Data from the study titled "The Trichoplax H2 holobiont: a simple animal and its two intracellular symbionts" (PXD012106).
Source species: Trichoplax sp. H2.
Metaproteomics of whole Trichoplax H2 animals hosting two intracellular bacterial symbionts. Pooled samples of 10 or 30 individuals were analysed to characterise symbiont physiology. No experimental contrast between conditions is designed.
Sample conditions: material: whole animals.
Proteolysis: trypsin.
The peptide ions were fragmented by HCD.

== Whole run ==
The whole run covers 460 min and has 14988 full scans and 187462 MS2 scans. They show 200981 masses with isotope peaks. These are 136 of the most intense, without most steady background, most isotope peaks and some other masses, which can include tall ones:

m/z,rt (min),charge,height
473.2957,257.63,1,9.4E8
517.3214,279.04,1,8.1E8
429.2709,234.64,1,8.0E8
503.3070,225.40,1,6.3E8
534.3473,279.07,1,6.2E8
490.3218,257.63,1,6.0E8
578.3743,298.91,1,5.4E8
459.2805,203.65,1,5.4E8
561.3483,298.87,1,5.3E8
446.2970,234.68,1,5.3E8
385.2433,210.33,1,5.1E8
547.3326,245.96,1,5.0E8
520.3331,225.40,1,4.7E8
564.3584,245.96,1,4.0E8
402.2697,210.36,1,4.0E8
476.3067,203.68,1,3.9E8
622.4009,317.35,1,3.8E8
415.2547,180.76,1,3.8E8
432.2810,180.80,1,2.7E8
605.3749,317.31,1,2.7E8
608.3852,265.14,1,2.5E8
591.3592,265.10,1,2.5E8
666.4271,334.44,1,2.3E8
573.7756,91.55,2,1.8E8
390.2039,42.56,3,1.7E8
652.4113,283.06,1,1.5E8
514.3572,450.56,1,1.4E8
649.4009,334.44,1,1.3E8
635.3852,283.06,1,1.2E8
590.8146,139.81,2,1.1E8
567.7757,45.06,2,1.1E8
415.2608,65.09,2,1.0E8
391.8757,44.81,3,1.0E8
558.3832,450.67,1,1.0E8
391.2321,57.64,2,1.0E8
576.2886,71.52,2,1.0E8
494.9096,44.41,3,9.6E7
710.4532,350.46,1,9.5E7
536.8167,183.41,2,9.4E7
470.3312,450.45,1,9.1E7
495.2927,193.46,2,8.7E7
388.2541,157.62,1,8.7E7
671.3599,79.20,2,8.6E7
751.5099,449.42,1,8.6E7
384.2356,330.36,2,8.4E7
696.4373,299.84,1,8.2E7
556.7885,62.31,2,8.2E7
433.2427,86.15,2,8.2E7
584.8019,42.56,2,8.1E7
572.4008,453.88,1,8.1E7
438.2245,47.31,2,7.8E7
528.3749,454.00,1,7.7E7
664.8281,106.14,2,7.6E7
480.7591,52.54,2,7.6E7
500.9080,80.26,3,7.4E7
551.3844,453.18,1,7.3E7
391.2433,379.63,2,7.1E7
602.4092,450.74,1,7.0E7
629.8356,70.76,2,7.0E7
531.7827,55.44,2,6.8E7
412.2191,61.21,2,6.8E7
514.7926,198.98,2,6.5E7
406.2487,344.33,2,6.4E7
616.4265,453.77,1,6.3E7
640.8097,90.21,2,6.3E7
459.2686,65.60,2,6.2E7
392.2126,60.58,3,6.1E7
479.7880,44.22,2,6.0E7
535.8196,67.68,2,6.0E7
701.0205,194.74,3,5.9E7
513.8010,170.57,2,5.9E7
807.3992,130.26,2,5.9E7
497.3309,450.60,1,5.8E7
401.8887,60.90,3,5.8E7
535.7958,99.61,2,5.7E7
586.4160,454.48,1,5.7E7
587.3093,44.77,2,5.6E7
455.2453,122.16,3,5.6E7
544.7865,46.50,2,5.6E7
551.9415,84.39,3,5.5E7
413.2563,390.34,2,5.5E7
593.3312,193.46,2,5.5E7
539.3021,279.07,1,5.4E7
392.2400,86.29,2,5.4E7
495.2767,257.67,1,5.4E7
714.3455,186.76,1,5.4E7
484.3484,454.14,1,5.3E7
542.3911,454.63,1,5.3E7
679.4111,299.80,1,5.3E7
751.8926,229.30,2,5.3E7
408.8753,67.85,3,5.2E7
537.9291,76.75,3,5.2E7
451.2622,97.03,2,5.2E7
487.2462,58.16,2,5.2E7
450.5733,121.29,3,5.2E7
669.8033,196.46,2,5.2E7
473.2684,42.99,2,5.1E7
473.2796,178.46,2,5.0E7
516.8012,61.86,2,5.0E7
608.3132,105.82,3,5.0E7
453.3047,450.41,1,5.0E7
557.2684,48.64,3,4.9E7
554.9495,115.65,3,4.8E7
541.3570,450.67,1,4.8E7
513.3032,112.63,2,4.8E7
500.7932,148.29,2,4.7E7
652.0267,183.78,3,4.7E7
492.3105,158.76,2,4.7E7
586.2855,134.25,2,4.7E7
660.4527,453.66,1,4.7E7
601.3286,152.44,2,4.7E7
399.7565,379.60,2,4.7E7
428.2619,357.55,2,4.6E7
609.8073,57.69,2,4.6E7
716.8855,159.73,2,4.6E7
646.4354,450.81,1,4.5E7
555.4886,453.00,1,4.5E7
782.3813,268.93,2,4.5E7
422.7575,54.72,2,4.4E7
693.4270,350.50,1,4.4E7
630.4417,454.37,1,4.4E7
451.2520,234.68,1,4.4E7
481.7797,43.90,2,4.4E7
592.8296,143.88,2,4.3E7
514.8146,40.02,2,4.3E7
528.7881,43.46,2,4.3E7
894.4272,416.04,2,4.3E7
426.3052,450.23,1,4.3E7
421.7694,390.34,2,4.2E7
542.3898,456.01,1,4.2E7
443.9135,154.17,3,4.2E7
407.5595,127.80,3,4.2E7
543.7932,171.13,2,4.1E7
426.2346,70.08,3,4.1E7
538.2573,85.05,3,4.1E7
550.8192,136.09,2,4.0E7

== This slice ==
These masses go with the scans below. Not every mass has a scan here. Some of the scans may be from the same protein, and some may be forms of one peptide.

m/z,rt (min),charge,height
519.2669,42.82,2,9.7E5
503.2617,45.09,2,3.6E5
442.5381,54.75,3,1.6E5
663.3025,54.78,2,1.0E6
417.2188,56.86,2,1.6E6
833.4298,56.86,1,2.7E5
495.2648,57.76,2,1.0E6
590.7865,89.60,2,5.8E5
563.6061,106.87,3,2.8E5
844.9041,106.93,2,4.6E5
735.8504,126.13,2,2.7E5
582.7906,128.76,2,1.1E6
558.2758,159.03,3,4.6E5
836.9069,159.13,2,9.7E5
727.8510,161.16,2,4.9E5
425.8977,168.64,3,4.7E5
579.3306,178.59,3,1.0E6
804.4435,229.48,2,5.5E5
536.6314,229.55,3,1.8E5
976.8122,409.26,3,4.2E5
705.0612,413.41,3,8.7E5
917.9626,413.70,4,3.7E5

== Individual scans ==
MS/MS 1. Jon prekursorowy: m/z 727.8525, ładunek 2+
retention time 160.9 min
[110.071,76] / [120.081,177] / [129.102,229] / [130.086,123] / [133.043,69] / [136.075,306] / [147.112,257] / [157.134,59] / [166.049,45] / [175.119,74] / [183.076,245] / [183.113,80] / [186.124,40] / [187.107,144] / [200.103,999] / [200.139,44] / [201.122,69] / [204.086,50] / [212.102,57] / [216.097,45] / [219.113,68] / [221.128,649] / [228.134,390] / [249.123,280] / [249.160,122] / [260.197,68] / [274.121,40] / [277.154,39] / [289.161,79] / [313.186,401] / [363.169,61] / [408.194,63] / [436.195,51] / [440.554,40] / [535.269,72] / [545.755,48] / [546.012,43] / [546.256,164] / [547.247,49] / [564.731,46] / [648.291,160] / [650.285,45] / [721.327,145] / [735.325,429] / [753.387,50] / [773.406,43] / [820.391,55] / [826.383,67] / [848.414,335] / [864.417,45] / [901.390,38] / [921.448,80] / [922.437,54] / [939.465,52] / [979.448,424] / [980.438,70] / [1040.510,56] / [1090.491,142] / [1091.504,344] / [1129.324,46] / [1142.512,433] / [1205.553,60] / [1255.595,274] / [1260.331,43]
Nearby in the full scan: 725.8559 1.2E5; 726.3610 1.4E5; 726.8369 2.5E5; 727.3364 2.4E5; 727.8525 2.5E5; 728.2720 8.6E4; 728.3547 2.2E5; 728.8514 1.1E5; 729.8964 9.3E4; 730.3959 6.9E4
Identified fragments: 175.12: y1, 289.16: y3, 547.25: y5, 648.29: y6, 735.33: y7, 848.41: y8, 979.45: y9, 1142.51: y10, 1255.60: y11, 200.10: b2, 313.19: b3, 183.08: b2-NH3, 1205.55: b11-H2O, 183.11: internal LS-H2O, 201.12: internal LS, 249.16: internal LY-CO, 277.15: internal LY, 408.19: internal LYM, 136.08: Imm-Y
Possible peptides:
* AQLYMLSTEEGGR (prob. 0.99)
Source protein: Elongation factor Tu (TRIADDRAFT_63365, B3S4D9, Trichoplax adhaerens)

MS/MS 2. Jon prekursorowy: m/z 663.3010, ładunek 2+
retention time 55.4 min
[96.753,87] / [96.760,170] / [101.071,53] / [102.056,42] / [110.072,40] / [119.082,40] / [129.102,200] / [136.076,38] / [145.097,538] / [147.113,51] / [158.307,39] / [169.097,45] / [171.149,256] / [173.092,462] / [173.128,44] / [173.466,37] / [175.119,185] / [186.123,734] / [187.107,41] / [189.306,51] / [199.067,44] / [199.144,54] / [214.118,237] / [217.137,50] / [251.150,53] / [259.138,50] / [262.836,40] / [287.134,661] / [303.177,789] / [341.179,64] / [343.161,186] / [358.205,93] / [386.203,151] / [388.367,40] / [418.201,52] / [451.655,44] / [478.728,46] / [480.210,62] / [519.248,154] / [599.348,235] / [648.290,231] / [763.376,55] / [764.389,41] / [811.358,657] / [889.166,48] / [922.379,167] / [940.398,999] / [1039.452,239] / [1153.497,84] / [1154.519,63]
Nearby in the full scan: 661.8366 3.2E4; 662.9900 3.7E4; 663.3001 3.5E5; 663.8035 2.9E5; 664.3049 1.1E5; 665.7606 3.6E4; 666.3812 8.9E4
Identified fragments: 175.12: y1, 303.18: y2, 418.20: y3, 519.25: y4, 648.29: y5, 811.36: y6, 940.40: y7, 1039.45: y8, 1153.50: y9, 173.09: b2, 287.13: b3, 386.20: b4, 922.38: y7-H2O, 145.10: a2, 259.14: a3, 358.21: a4, 186.12: internal NV-CO, 214.12: internal NV, 343.16: internal NVE, 101.07: Imm-Q, 102.06: Imm-E, 136.08: Imm-Y
Possible peptides:
* TANVEYETDQR (prob. 0.99)
Source protein: Elongation factor Tu (TRIADDRAFT_63365, B3S4D9, Trichoplax adhaerens)

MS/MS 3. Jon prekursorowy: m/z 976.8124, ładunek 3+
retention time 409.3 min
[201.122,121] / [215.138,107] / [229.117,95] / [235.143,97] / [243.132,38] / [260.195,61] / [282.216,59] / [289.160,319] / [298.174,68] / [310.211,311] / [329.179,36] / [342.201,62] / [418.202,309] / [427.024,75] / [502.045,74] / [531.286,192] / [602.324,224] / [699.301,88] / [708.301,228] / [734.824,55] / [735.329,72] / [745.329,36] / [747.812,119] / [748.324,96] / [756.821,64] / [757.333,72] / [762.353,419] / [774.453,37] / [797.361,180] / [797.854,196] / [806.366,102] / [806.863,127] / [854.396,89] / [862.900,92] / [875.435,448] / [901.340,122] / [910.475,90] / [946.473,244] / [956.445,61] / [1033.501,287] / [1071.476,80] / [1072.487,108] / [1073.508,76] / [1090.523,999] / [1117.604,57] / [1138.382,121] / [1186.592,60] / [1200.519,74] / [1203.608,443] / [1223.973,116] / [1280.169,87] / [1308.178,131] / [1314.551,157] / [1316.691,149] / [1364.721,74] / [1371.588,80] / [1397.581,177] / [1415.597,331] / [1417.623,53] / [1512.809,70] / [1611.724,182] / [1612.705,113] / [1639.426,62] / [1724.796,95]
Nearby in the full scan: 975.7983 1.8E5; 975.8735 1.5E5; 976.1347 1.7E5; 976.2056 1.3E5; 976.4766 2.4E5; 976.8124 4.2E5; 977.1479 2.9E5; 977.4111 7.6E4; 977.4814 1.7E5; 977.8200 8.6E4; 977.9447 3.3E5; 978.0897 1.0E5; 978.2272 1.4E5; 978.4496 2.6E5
Identified fragments: 289.16: y2, 418.20: y3, 531.29: y4, 602.32: y5, 762.35: y6, 875.44: y7, 946.47: y8, 1033.50: y9, 1090.52: y10, 1203.61: y11, 1316.69: y12, 1512.81: y14, 229.12: b2, 342.20: b3, 956.45: b8, 1071.48: b9, 1200.52: b10, 1612.71: b14, 806.86: b14++, 745.33: y6-NH3, 1073.51: y10-NH3, 1186.59: y11-NH3, 748.32: b13-H2O++, 797.85: b14-H2O++, 854.40: b15-H2O++, 201.12: a2, 215.14: internal LE-CO, 243.13: internal LE, 298.17: internal TPV, 310.21: internal PVI, 329.18: internal IGSA, 1072.49: b9 iso1
Possible peptides:
* DLLQEHGYDEDTPVIIGSALC[Carbamidomethyl]ALENR (prob. 0.90)
Source protein: Elongation factor Tu (TRIADDRAFT_63365, B3S4D9, Trichoplax adhaerens)

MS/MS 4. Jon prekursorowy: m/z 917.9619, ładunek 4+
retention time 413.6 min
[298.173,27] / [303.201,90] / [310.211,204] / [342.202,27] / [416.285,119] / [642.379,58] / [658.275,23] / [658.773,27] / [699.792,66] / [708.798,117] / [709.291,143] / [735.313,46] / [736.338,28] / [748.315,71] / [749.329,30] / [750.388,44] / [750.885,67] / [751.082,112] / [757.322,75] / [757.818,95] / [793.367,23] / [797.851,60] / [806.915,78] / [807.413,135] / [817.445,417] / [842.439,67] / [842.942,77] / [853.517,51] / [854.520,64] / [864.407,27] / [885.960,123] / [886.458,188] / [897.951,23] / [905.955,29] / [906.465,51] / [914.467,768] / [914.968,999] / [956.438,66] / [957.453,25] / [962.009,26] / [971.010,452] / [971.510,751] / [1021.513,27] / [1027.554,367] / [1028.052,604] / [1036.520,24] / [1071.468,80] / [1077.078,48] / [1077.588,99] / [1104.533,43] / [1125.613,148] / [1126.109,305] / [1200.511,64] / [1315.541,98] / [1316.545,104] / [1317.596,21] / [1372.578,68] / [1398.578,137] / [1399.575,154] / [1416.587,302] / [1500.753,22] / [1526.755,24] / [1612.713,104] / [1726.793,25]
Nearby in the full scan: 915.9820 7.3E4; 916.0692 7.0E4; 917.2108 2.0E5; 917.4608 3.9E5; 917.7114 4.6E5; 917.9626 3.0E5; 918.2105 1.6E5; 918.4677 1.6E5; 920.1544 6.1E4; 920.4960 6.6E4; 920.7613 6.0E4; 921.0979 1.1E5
Identified fragments: 303.20: y3, 416.29: y4, 642.38: y6, 750.39: y13++, 806.92: y14++, 842.44: y15++, 885.96: y16++, 914.47: y17++, 971.01: y18++, 1027.55: y19++, 1077.08: y20++, 1125.61: y21++, 342.20: b3, 956.44: b8, 1071.47: b9, 1200.51: b10, 1315.54: b11, 658.28: b11++, 1416.59: b12, 708.80: b12++, 757.32: b13++, 1612.71: b14, 905.96: y17-NH3++, 962.01: y18-H2O++, 1398.58: b12-H2O, 1399.58: b12-NH3, 699.79: b12-H2O++, 748.32: b13-H2O++, 797.85: b14-H2O++, 298.17: internal TPV, 310.21: internal PVI, 658.77: b11++ iso1, 750.89: y13++ iso1, 757.82: b13++ iso1, 807.41: y14++ iso1, 842.94: y15++ iso1, 886.46: y16++ iso1, 906.47: y17-NH3++ iso1, 914.97: y17++ iso1, 971.51: y18++ iso1, 1028.05: y19++ iso1, 1077.59: y20++ iso1, 1126.11: y21++ iso1, 1316.55: b11 iso1
Possible peptides:
* DLLQEHGYDEDTPVIIGSALC[Carbamidomethyl]ALENRNPELGVK via the M+3 peak (prob. 0.95)
Source protein: Elongation factor Tu (TRIADDRAFT_63365, B3S4D9, Trichoplax adhaerens)

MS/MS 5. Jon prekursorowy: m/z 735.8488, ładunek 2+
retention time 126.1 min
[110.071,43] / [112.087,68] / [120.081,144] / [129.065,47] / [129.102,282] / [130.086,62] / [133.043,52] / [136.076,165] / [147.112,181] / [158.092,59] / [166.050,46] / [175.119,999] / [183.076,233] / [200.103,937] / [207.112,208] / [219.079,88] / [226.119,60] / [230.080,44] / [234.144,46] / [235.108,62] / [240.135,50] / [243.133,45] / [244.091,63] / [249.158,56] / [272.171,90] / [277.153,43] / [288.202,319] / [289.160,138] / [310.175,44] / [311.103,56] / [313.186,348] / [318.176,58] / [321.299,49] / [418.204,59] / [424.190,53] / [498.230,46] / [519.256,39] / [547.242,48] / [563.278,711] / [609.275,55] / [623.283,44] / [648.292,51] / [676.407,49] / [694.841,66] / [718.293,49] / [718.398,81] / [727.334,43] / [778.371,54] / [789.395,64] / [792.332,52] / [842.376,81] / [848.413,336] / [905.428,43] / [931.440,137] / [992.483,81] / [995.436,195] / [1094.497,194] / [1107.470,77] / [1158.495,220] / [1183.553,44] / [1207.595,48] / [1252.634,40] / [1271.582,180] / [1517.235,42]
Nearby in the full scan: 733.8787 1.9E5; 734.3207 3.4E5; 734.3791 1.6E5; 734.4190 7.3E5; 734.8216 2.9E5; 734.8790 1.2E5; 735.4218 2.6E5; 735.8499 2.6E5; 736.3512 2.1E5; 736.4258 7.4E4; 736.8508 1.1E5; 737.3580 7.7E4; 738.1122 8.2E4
Relative to scan 1, this peptide measures about 15.99 Da heavier. Shared peaks include that scan's b2, b3, y1, y3, y5, y6 and y8. Shifted by that mass: scan 1's y9 to 995.44, y10 to 1158.50, y11 to 1271.58.
Identified fragments: 175.12: y1, 289.16: y3, 418.20: y4, 547.24: y5, 648.29: y6, 848.41: y8, 995.44: y9, 498.23: y9++, 1158.50: y10, 1271.58: y11, 200.10: b2, 313.19: b3, 623.28: b5, 158.09: y1-NH3, 718.29: y7-NH3, 931.44: y9-CH4SO, 1207.60: y11-CH4SO, 183.08: b2-NH3, 727.33: parent-NH3++, 244.09: internal EGG, 249.16: internal LY-CO, 277.15: internal LY, 311.10: internal YM[Oxidation], 424.19: internal LYM[Oxidation], 112.09: Imm-R-NH3, 136.08: Imm-Y
Possible peptides:
* AQLYM[Oxidation]LSTEEGGR (prob. 0.99)
Source protein: Elongation factor Tu (TRIADDRAFT_63365, B3S4D9, Trichoplax adhaerens)

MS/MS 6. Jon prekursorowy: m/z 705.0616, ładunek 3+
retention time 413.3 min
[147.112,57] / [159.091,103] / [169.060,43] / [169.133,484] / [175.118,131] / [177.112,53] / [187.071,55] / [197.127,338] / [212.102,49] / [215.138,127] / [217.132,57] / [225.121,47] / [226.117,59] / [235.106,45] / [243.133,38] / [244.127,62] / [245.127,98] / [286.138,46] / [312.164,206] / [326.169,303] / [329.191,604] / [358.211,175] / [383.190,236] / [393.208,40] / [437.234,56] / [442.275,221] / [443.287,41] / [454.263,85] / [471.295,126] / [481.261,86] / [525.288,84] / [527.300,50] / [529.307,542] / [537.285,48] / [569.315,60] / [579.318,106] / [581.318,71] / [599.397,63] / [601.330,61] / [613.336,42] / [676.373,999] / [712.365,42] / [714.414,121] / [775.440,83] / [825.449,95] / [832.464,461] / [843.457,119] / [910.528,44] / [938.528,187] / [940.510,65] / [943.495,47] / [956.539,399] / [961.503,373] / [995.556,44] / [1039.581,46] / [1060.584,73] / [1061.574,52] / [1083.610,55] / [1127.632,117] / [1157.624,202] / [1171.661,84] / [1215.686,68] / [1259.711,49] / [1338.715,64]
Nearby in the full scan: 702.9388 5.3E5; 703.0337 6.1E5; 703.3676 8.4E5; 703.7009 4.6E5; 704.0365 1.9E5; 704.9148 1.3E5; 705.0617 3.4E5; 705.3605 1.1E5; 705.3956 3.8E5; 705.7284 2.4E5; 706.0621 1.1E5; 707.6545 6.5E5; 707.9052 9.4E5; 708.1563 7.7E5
Identified fragments: 175.12: y1, 329.19: y3, 442.28: y4, 529.31: y5, 676.37: y6, 775.44: y7, 832.46: y8, 961.50: y9, 481.26: y9++, 1157.62: y11, 579.32: y11++, 243.13: b2, 843.46: b7, 956.54: b8, 527.30: b9++, 1338.72: b12, 312.16: y3-NH3, 943.50: y9-H2O, 225.12: b2-H2O, 712.37: b6-H2O, 825.45: b7-H2O, 938.53: b8-H2O, 215.14: a2, 169.06: internal EG-H2O, 169.13: internal PV-CO, 187.07: internal EG, 197.13: internal PV, 217.13: internal PF-CO, 235.11: internal FS, 244.13: internal DK, 245.13: internal PF, 286.14: internal VEG, 326.17: internal PVE, 358.21: internal PFL, 383.19: internal PVEG, 454.26: internal LDKP, 471.30: internal PFLL
Possible peptides:
* ELDKPFLLPVEGVFSIPGR (prob. 0.99)
Source protein: Elongation factor Tu (TRIADDRAFT_63365, B3S4D9, Trichoplax adhaerens)

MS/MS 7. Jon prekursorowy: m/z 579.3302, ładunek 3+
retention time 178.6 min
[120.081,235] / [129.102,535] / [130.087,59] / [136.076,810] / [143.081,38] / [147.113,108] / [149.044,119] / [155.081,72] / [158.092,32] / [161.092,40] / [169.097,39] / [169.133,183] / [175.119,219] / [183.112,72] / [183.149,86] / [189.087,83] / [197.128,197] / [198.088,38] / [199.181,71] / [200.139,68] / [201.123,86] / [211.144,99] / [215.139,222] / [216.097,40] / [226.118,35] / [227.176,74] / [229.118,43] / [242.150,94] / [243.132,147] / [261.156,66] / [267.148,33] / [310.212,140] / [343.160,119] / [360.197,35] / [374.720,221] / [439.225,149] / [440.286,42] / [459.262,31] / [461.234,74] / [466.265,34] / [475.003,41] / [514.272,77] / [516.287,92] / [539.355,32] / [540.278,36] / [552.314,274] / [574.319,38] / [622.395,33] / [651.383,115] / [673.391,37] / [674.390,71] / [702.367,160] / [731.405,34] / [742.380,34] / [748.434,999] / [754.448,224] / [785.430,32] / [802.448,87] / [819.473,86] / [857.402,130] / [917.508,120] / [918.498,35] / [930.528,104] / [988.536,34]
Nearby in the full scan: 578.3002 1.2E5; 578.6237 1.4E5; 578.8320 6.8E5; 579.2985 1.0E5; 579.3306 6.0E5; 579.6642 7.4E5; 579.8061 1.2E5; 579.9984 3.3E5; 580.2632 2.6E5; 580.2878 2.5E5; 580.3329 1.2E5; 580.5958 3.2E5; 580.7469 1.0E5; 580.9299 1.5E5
Identified fragments: 175.12: y1, 439.23: y3, 552.31: y4, 651.38: y5, 748.43: y6, 374.72: y6++, 819.47: y7, 440.29: b4, 539.36: b5, 754.45: b7, 917.51: b8, 459.26: b8++, 988.54: b9, 158.09: y1-NH3, 731.41: y6-NH3, 802.45: y7-NH3, 540.28: y9-NH3++, 622.40: b6-H2O, 169.10: internal AP, 169.13: internal PV-CO, 183.11: internal VT-H2O, 183.15: internal PI-CO, 197.13: internal PV, 198.09: internal TN-H2O, 201.12: internal VT, 211.14: internal PI, 216.10: internal TN, 310.21: internal PIV, 574.32: internal PVLYT, 136.08: Imm-Y
Possible peptides:
* KTPIVTNYAPVLYTR (prob. 0.99)
Source protein: Elongation factor Tu (TRIADDRAFT_63365, B3S4D9, Trichoplax adhaerens)

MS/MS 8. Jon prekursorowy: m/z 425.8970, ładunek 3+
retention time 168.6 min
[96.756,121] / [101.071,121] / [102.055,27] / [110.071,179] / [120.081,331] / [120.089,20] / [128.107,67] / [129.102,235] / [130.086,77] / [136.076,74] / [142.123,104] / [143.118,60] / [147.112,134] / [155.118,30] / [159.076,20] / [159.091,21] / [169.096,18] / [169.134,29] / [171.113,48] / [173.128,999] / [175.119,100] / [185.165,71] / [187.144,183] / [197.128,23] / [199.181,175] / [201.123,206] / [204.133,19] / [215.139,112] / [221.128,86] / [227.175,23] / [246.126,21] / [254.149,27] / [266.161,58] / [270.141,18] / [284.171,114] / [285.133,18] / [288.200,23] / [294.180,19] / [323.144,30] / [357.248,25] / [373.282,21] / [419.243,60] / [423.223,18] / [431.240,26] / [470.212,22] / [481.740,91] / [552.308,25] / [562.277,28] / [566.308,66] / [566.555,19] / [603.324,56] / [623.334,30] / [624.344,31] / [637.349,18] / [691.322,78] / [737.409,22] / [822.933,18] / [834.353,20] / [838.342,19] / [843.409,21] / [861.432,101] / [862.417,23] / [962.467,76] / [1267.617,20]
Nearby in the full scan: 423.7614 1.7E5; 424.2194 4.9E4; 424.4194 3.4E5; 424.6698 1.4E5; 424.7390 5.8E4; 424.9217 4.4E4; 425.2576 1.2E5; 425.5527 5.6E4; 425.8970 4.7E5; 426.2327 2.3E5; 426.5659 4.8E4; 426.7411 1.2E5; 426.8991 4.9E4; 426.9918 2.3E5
Identified fragments: 147.11: y1, 284.17: y2, 431.24: y3, 562.28: y4, 691.32: y5, 861.43: y7, 962.47: y8, 481.74: y8++, 201.12: b2, 129.10: y1-H2O, 130.09: y1-NH3, 266.16: y2-H2O, 843.41: y7-H2O, 173.13: a2, 143.12: internal GI-CO, 159.08: internal TG, 171.11: internal GI, 187.14: internal IT-CO, 197.13: internal IT-H2O, 215.14: internal IT, 285.13: internal FH, 102.06: Imm-E, 110.07: Imm-H, 120.08: Imm-F
Possible peptides:
* TVITGIEMFHK (prob. 0.99)
Source protein: Elongation factor Tu (TRIADDRAFT_63365, B3S4D9, Trichoplax adhaerens)

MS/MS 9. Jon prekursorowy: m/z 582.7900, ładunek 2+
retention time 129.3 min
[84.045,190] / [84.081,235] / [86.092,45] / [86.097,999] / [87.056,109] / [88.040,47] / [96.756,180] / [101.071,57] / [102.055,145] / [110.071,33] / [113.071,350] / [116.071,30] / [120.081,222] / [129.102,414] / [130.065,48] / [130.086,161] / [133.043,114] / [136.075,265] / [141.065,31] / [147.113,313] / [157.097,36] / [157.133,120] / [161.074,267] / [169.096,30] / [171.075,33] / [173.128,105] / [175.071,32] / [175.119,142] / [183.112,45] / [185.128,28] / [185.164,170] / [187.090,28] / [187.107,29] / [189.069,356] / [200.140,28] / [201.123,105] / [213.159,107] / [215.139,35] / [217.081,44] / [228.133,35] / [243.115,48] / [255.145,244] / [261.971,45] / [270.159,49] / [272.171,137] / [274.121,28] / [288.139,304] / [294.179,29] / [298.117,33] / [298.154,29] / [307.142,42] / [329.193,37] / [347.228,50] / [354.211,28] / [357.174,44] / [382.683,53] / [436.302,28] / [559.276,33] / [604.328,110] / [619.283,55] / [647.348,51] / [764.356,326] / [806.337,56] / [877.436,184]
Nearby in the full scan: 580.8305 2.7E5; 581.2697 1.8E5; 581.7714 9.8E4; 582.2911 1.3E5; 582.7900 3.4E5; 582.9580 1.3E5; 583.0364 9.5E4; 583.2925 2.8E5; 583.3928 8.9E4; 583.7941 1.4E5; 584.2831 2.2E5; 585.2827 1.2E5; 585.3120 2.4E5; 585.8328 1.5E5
Identified fragments: 147.11: y1, 347.23: y3, 604.33: y6, 764.36: y7, 382.68: y7++, 877.44: y8, 189.07: b2, 288.14: b3, 129.10: y1-H2O, 130.09: y1-NH3, 161.07: a2, 84.08: Imm-K-NH3, 86.10: Imm-L/I, 88.04: Imm-D, 133.04: Imm-C(cam)
Possible peptides:
* GMVLC[Carbamidomethyl]AADTVK (prob. 0.99)
Source protein: Elongation factor Tu (TRIADDRAFT_63365, B3S4D9, Trichoplax adhaerens)

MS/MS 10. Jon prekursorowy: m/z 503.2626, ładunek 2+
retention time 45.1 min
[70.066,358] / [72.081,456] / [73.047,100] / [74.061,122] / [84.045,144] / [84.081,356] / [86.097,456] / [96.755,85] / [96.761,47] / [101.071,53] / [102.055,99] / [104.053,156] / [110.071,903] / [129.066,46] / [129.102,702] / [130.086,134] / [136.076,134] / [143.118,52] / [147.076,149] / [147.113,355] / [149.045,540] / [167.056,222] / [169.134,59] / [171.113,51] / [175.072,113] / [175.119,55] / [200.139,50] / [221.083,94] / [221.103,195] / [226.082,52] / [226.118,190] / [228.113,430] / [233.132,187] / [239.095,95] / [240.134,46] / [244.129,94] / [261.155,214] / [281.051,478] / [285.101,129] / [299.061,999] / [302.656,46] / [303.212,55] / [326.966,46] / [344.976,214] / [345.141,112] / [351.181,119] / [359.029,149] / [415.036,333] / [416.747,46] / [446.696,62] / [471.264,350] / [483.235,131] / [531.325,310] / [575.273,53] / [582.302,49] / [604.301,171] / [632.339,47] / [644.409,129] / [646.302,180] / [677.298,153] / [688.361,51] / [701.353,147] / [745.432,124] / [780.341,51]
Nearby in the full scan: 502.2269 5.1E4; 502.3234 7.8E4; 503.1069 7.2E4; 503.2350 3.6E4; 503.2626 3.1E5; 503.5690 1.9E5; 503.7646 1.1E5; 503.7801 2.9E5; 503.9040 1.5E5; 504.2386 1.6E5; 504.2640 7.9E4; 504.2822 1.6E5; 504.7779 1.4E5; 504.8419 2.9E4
Identified fragments: 147.11: y1, 261.16: y2, 285.10: b2, 483.24: b4, 646.30: b5, 129.10: y1-H2O, 130.09: y1-NH3, 244.13: y2-NH3, 221.10: b2-CH4SO, 582.30: b5-CH4SO, 471.26: parent-CH4SO++, 72.08: Imm-V, 84.08: Imm-K-NH3, 104.05: Imm-M, 110.07: Imm-H, 136.08: Imm-Y
Possible peptides:
* HM[Oxidation]VVYVNK (prob. 0.99)
Source protein: Elongation factor Tu (TRIADDRAFT_63365, B3S4D9, Trichoplax adhaerens)

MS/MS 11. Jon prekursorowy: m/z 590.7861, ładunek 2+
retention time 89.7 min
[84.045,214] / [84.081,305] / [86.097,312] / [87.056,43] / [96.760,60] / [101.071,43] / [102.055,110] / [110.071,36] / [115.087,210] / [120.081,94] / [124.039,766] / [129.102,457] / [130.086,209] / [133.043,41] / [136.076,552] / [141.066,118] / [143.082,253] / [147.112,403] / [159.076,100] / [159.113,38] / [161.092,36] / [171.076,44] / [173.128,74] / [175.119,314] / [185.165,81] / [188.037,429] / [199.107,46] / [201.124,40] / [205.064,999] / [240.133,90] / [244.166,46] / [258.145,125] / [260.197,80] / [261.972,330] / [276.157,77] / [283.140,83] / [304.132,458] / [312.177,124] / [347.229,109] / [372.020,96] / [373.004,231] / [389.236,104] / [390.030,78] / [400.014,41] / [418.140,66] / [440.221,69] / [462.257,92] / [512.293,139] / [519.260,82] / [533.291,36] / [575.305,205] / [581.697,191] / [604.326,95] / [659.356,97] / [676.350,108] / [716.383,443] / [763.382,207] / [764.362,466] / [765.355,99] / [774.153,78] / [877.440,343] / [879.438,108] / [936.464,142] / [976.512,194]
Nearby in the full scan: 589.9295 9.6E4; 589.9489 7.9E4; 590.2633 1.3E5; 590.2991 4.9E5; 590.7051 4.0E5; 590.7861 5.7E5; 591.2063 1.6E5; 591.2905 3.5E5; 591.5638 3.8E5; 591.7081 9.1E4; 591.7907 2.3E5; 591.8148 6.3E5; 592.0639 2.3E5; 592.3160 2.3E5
Relative to scan 9, the neutral mass is about 15.99 Da heavier. Shared peaks include that scan's y1, y3, y6, y7 and y8. Shifted by that mass: that scan's b2 to 205.06, b3 to 304.13.
Identified fragments: 147.11: y1, 347.23: y3, 462.26: y4, 533.29: y5, 604.33: y6, 764.36: y7, 877.44: y8, 976.51: y9, 205.06: b2, 304.13: b3, 129.10: y1-H2O, 130.09: y1-NH3, 258.15: y5-H2O++, 141.07: b2-CH4SO, 240.13: b3-CH4SO, 418.14: internal C[Carbamidomethyl]AAD, 84.08: Imm-K-NH3, 86.10: Imm-L/I, 133.04: Imm-C(cam)
Possible peptides:
* GM[Oxidation]VLC[Carbamidomethyl]AADTVK (prob. 0.99)
Source protein: Elongation factor Tu (TRIADDRAFT_63365, B3S4D9, Trichoplax adhaerens)

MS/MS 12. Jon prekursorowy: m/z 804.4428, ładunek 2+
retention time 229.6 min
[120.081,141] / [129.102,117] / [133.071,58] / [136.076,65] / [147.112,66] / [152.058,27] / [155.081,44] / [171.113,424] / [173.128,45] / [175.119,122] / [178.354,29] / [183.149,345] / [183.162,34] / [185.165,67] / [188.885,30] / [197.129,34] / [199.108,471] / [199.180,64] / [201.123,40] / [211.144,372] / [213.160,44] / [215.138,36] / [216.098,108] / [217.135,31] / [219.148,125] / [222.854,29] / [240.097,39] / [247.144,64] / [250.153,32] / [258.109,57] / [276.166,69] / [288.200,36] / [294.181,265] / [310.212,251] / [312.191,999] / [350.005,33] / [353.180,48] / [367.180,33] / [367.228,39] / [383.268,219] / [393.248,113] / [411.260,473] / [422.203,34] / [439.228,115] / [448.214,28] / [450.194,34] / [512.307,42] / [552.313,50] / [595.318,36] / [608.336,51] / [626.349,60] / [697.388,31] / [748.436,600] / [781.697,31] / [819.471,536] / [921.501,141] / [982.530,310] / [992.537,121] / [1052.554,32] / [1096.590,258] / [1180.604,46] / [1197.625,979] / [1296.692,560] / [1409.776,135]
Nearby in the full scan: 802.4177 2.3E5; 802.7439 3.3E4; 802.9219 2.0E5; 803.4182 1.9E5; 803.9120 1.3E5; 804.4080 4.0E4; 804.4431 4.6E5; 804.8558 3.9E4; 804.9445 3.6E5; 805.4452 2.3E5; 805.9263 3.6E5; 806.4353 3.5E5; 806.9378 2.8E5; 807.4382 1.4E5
Compared with scan 7, this peptide measures about 128.10 Da lighter. The peaks in common include that scan's y1, y3, y4, y6 and y7. Shifted by that mass: scan 7's b4 to 312.19 (b3 here), b5 to 411.26 (b4 here), b7 to 626.35 (b6 here).
Identified fragments: 175.12: y1, 276.17: y2, 439.23: y3, 552.31: y4, 748.44: y6, 819.47: y7, 982.53: y8, 1197.63: y10, 1296.69: y11, 1409.78: y12, 199.11: b2, 312.19: b3, 411.26: b4, 512.31: b5, 626.35: b6, 422.20: y3-NH3, 1180.60: y10-NH3, 294.18: b3-H2O, 393.25: b4-H2O, 608.34: b6-H2O, 171.11: a2, 173.13: internal VT-CO, 183.15: internal PI-CO, 185.17: internal IV-CO, 197.13: internal PV, 201.12: internal VT, 211.14: internal PI, 213.16: internal IV, 216.10: internal TN, 310.21: internal PIV, 450.19: internal TNYA, 136.08: Imm-Y
Possible peptides:
* TPIVTNYAPVLYTR (prob. 0.99)
Source protein: Elongation factor Tu (TRIADDRAFT_63365, B3S4D9, Trichoplax adhaerens)

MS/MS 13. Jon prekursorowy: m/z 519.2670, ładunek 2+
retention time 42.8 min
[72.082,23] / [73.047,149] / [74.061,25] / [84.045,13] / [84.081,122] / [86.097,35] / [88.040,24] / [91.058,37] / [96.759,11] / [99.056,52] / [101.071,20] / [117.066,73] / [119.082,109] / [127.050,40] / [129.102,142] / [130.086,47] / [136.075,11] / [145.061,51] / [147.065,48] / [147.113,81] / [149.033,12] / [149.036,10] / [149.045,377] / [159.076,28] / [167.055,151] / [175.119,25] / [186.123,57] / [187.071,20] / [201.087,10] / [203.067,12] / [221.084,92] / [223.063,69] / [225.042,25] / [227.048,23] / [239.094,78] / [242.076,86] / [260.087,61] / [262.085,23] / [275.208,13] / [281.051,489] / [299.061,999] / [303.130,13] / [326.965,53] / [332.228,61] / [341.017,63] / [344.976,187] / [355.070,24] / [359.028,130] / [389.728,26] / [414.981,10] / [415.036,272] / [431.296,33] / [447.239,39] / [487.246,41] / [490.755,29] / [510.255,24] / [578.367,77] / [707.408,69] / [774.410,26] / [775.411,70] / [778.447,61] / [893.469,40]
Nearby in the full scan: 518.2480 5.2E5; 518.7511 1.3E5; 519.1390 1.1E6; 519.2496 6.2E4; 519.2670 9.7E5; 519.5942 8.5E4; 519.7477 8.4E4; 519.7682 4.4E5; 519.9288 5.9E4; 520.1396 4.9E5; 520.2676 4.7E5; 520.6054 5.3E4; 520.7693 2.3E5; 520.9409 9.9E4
Identified fragments: 147.11: y1, 275.21: y2, 332.23: y3, 431.30: y4, 578.37: y5, 707.41: y6, 778.45: y7, 389.73: y7++, 893.47: y8, 447.24: y8++, 490.76: y9++, 145.06: b2, 260.09: b3, 129.10: y1-H2O, 130.09: y1-NH3, 127.05: b2-H2O, 242.08: b3-H2O, 117.07: a2, 510.26: parent-H2O++, 72.08: Imm-V, 84.05: Imm-E-H2O, 84.08: Imm-K-NH3, 88.04: Imm-D
Possible peptides:
* GSDAEFVGKK (prob. 0.99)
Source protein: Elongation factor Tu (TRIADDRAFT_63365, B3S4D9, Trichoplax adhaerens)

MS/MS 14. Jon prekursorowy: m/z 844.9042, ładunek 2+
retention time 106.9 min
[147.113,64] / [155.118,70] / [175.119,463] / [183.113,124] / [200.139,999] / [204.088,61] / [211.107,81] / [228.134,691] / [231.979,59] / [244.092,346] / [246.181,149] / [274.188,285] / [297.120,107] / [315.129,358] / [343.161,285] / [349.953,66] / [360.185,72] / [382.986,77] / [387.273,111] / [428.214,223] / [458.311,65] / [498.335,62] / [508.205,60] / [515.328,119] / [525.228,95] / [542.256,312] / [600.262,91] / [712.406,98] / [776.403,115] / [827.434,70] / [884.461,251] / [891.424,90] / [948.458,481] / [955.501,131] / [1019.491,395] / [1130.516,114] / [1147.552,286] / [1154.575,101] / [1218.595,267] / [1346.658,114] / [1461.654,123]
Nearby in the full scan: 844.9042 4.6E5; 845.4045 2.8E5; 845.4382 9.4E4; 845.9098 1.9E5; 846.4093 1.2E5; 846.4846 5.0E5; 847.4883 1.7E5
Identified fragments: 175.12: y1, 274.19: y2, 387.27: y3, 458.31: y4, 515.33: y5, 776.40: y7, 891.42: y8, 948.46: y9, 1019.49: y10, 1147.55: y11, 1218.60: y12, 1346.66: y13, 1461.65: y14, 228.13: b2, 343.16: b3, 542.26: b5, 712.41: y7-CH4SO, 827.43: y8-CH4SO, 884.46: y9-CH4SO, 955.50: y10-CH4SO, 1130.52: y11-NH3, 211.11: b2-NH3, 525.23: b5-NH3, 200.14: a2, 244.09: internal DQ, 315.13: internal DQA, 428.21: internal LDQA
Possible peptides:
* NLDQAQAGDNM[Oxidation]GALVR (prob. 0.99)
Source protein: Elongation factor Tu (TRIADDRAFT_63365, B3S4D9, Trichoplax adhaerens)

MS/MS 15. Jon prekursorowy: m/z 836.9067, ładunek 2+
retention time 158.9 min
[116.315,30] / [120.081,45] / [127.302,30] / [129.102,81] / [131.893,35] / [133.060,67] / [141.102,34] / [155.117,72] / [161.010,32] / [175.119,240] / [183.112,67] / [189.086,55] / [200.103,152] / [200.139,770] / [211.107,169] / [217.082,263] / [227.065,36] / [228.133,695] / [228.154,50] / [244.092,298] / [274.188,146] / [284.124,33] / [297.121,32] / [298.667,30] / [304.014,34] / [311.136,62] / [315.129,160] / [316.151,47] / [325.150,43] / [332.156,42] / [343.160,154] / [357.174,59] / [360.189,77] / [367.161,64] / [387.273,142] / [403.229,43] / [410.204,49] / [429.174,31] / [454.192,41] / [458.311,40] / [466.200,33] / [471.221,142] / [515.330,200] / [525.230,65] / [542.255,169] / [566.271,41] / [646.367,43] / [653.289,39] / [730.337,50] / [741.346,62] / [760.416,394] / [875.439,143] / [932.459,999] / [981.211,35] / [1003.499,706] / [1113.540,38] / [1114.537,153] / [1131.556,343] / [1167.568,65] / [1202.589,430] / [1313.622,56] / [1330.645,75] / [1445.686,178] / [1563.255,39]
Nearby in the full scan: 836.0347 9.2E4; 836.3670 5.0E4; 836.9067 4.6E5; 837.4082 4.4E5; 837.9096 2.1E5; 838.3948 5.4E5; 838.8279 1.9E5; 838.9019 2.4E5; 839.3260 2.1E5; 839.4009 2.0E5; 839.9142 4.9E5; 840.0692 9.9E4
Relative to scan 14, this peptide measures about 15.99 Da lighter. Shared peaks include that scan's b2, b3, b5, y1, y2, y3, y4 and y5. Shifted by that mass: scan 14's y7 to 760.42, y8 to 875.44, y9 to 932.46, y10 to 1003.50, y11 to 1131.56.
Identified fragments: 175.12: y1, 274.19: y2, 387.27: y3, 458.31: y4, 515.33: y5, 646.37: y6, 760.42: y7, 875.44: y8, 932.46: y9, 1003.50: y10, 1131.56: y11, 1202.59: y12, 1330.65: y13, 1445.69: y14, 228.13: b2, 343.16: b3, 471.22: b4, 542.26: b5, 741.35: b7, 1113.54: y11-H2O, 1114.54: y11-NH3, 1313.62: y13-NH3, 211.11: b2-NH3, 325.15: b3-H2O, 454.19: b4-NH3, 525.23: b5-NH3, 653.29: b6-NH3, 200.14: a2, 200.10: internal QA, 244.09: internal DQ, 315.13: internal DQA, 357.17: internal LDQ
Possible peptides:
* NLDQAQAGDNMGALVR (prob. 0.99)
Source protein: Elongation factor Tu (TRIADDRAFT_63365, B3S4D9, Trichoplax adhaerens)

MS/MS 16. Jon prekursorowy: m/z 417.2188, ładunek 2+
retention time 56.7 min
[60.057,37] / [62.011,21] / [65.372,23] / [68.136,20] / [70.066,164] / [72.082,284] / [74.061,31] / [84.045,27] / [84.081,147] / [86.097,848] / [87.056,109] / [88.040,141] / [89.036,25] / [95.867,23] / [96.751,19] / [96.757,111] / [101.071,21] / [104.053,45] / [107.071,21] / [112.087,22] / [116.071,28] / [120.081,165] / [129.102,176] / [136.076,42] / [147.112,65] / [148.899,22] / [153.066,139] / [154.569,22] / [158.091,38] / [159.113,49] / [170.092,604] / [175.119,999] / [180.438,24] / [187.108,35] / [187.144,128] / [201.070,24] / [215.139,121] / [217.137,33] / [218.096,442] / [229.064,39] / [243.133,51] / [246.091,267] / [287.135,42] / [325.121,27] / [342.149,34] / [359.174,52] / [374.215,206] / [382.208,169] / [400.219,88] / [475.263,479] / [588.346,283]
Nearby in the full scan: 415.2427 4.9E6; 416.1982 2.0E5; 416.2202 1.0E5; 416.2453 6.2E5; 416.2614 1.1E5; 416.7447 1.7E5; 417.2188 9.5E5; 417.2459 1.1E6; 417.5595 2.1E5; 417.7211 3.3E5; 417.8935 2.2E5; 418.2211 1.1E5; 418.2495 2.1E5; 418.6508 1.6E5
Identified fragments: 175.12: y1, 374.22: y4, 475.26: y5, 588.35: y6, 246.09: b2, 359.17: b3, 158.09: y1-NH3, 229.06: b2-NH3, 342.15: b3-NH3, 87.06: a1, 218.10: a2, 187.14: internal IT-CO, 215.14: internal IT, 74.06: Imm-T, 86.10: Imm-L/I, 104.05: Imm-M, 112.09: Imm-R-NH3
Possible peptides:
* NMITGAAR (prob. 0.95)
Source protein: Elongation factor Tu (TRIADDRAFT_63365, B3S4D9, Trichoplax adhaerens)

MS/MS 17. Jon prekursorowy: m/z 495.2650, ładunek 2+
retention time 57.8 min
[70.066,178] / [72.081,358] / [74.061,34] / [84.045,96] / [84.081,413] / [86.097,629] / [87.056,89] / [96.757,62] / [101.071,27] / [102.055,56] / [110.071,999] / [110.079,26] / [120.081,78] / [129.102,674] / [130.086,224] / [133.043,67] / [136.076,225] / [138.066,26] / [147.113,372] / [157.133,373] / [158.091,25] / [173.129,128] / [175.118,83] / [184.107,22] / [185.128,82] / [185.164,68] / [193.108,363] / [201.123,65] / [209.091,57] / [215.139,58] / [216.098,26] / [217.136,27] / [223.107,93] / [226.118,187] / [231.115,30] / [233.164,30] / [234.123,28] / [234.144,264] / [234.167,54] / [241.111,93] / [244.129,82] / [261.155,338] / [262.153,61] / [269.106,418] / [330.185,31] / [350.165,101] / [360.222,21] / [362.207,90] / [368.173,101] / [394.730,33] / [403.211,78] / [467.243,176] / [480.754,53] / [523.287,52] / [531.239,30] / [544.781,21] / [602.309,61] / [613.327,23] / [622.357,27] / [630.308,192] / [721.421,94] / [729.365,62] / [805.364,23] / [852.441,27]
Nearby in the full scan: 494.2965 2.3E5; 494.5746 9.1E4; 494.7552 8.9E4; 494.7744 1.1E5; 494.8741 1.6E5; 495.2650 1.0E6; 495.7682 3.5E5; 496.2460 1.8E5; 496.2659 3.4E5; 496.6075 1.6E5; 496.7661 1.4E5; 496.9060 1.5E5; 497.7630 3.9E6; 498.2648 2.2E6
Against scan 10, the neutral mass is about 16.00 Da lighter. Recurring here: scan 10's y1 and y2. Moved by the same mass: that scan's b2 to 269.11, b4 to 467.24, b5 to 630.31.
Identified fragments: 147.11: y1, 261.16: y2, 360.22: y3, 523.29: y4, 622.36: y5, 721.42: y6, 269.11: b2, 368.17: b3, 467.24: b4, 234.12: b4++, 630.31: b5, 729.37: b6, 129.10: y1-H2O, 130.09: y1-NH3, 244.13: y2-NH3, 350.17: b3-H2O, 241.11: a2, 602.31: a5, 231.12: internal MV, 330.19: internal MVV, 362.21: internal VVY, 72.08: Imm-V, 84.08: Imm-K-NH3, 87.06: Imm-N, 110.07: Imm-H, 136.08: Imm-Y
Possible peptides:
* HMVVYVNK (prob. 0.99)
Source protein: Elongation factor Tu (TRIADDRAFT_63365, B3S4D9, Trichoplax adhaerens)

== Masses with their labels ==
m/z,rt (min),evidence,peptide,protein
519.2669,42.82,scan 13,GSDAEFVGKK,Elongation factor Tu (B3S4D9)
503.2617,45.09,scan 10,HM[Oxidation]VVYVNK,Elongation factor Tu (B3S4D9)
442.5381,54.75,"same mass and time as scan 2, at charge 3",TANVEYETDQR,Elongation factor Tu (B3S4D9)
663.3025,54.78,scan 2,TANVEYETDQR,Elongation factor Tu (B3S4D9)
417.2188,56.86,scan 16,NMITGAAR,Elongation factor Tu (B3S4D9)
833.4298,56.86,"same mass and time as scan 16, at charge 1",NMITGAAR,Elongation factor Tu (B3S4D9)
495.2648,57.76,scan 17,HMVVYVNK,Elongation factor Tu (B3S4D9)
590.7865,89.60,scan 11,GM[Oxidation]VLC[Carbamidomethyl]AADTVK,Elongation factor Tu (B3S4D9)
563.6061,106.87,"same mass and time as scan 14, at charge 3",NLDQAQAGDNM[Oxidation]GALVR,Elongation factor Tu (B3S4D9)
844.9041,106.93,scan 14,NLDQAQAGDNM[Oxidation]GALVR,Elongation factor Tu (B3S4D9)
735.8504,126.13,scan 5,AQLYM[Oxidation]LSTEEGGR,Elongation factor Tu (B3S4D9)
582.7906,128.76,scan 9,GMVLC[Carbamidomethyl]AADTVK,Elongation factor Tu (B3S4D9)
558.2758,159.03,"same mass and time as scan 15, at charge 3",NLDQAQAGDNMGALVR,Elongation factor Tu (B3S4D9)
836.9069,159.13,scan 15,NLDQAQAGDNMGALVR,Elongation factor Tu (B3S4D9)
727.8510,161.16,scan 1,AQLYMLSTEEGGR,Elongation factor Tu (B3S4D9)
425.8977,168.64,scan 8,TVITGIEMFHK,Elongation factor Tu (B3S4D9)
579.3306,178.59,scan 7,KTPIVTNYAPVLYTR,Elongation factor Tu (B3S4D9)
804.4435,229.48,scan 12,TPIVTNYAPVLYTR,Elongation factor Tu (B3S4D9)
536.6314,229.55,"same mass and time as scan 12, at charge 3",TPIVTNYAPVLYTR,Elongation factor Tu (B3S4D9)
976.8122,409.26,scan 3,DLLQEHGYDEDTPVIIGSALC[Carbamidomethyl]ALENR,Elongation factor Tu (B3S4D9)
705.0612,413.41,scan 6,ELDKPFLLPVEGVFSIPGR,Elongation factor Tu (B3S4D9)
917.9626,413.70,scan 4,DLLQEHGYDEDTPVIIGSALC[Carbamidomethyl]ALENRNPELGVK via the M+3 peak,Elongation factor Tu (B3S4D9)

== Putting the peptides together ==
- Scans 1, 2, 3, 4, 5, 6, 7, 8, 9, 10, 11, 12, 13, 14, 15, 16 and 17: 13 peptides of Elongation factor Tu (TRIADDRAFT_63365, B3S4D9, Trichoplax adhaerens). These scans cover residues 79-89, 105-112, 144-151, 170-202, 221-239, 255-264, 269-295, 305-315 and 322-349 of its 409 residues.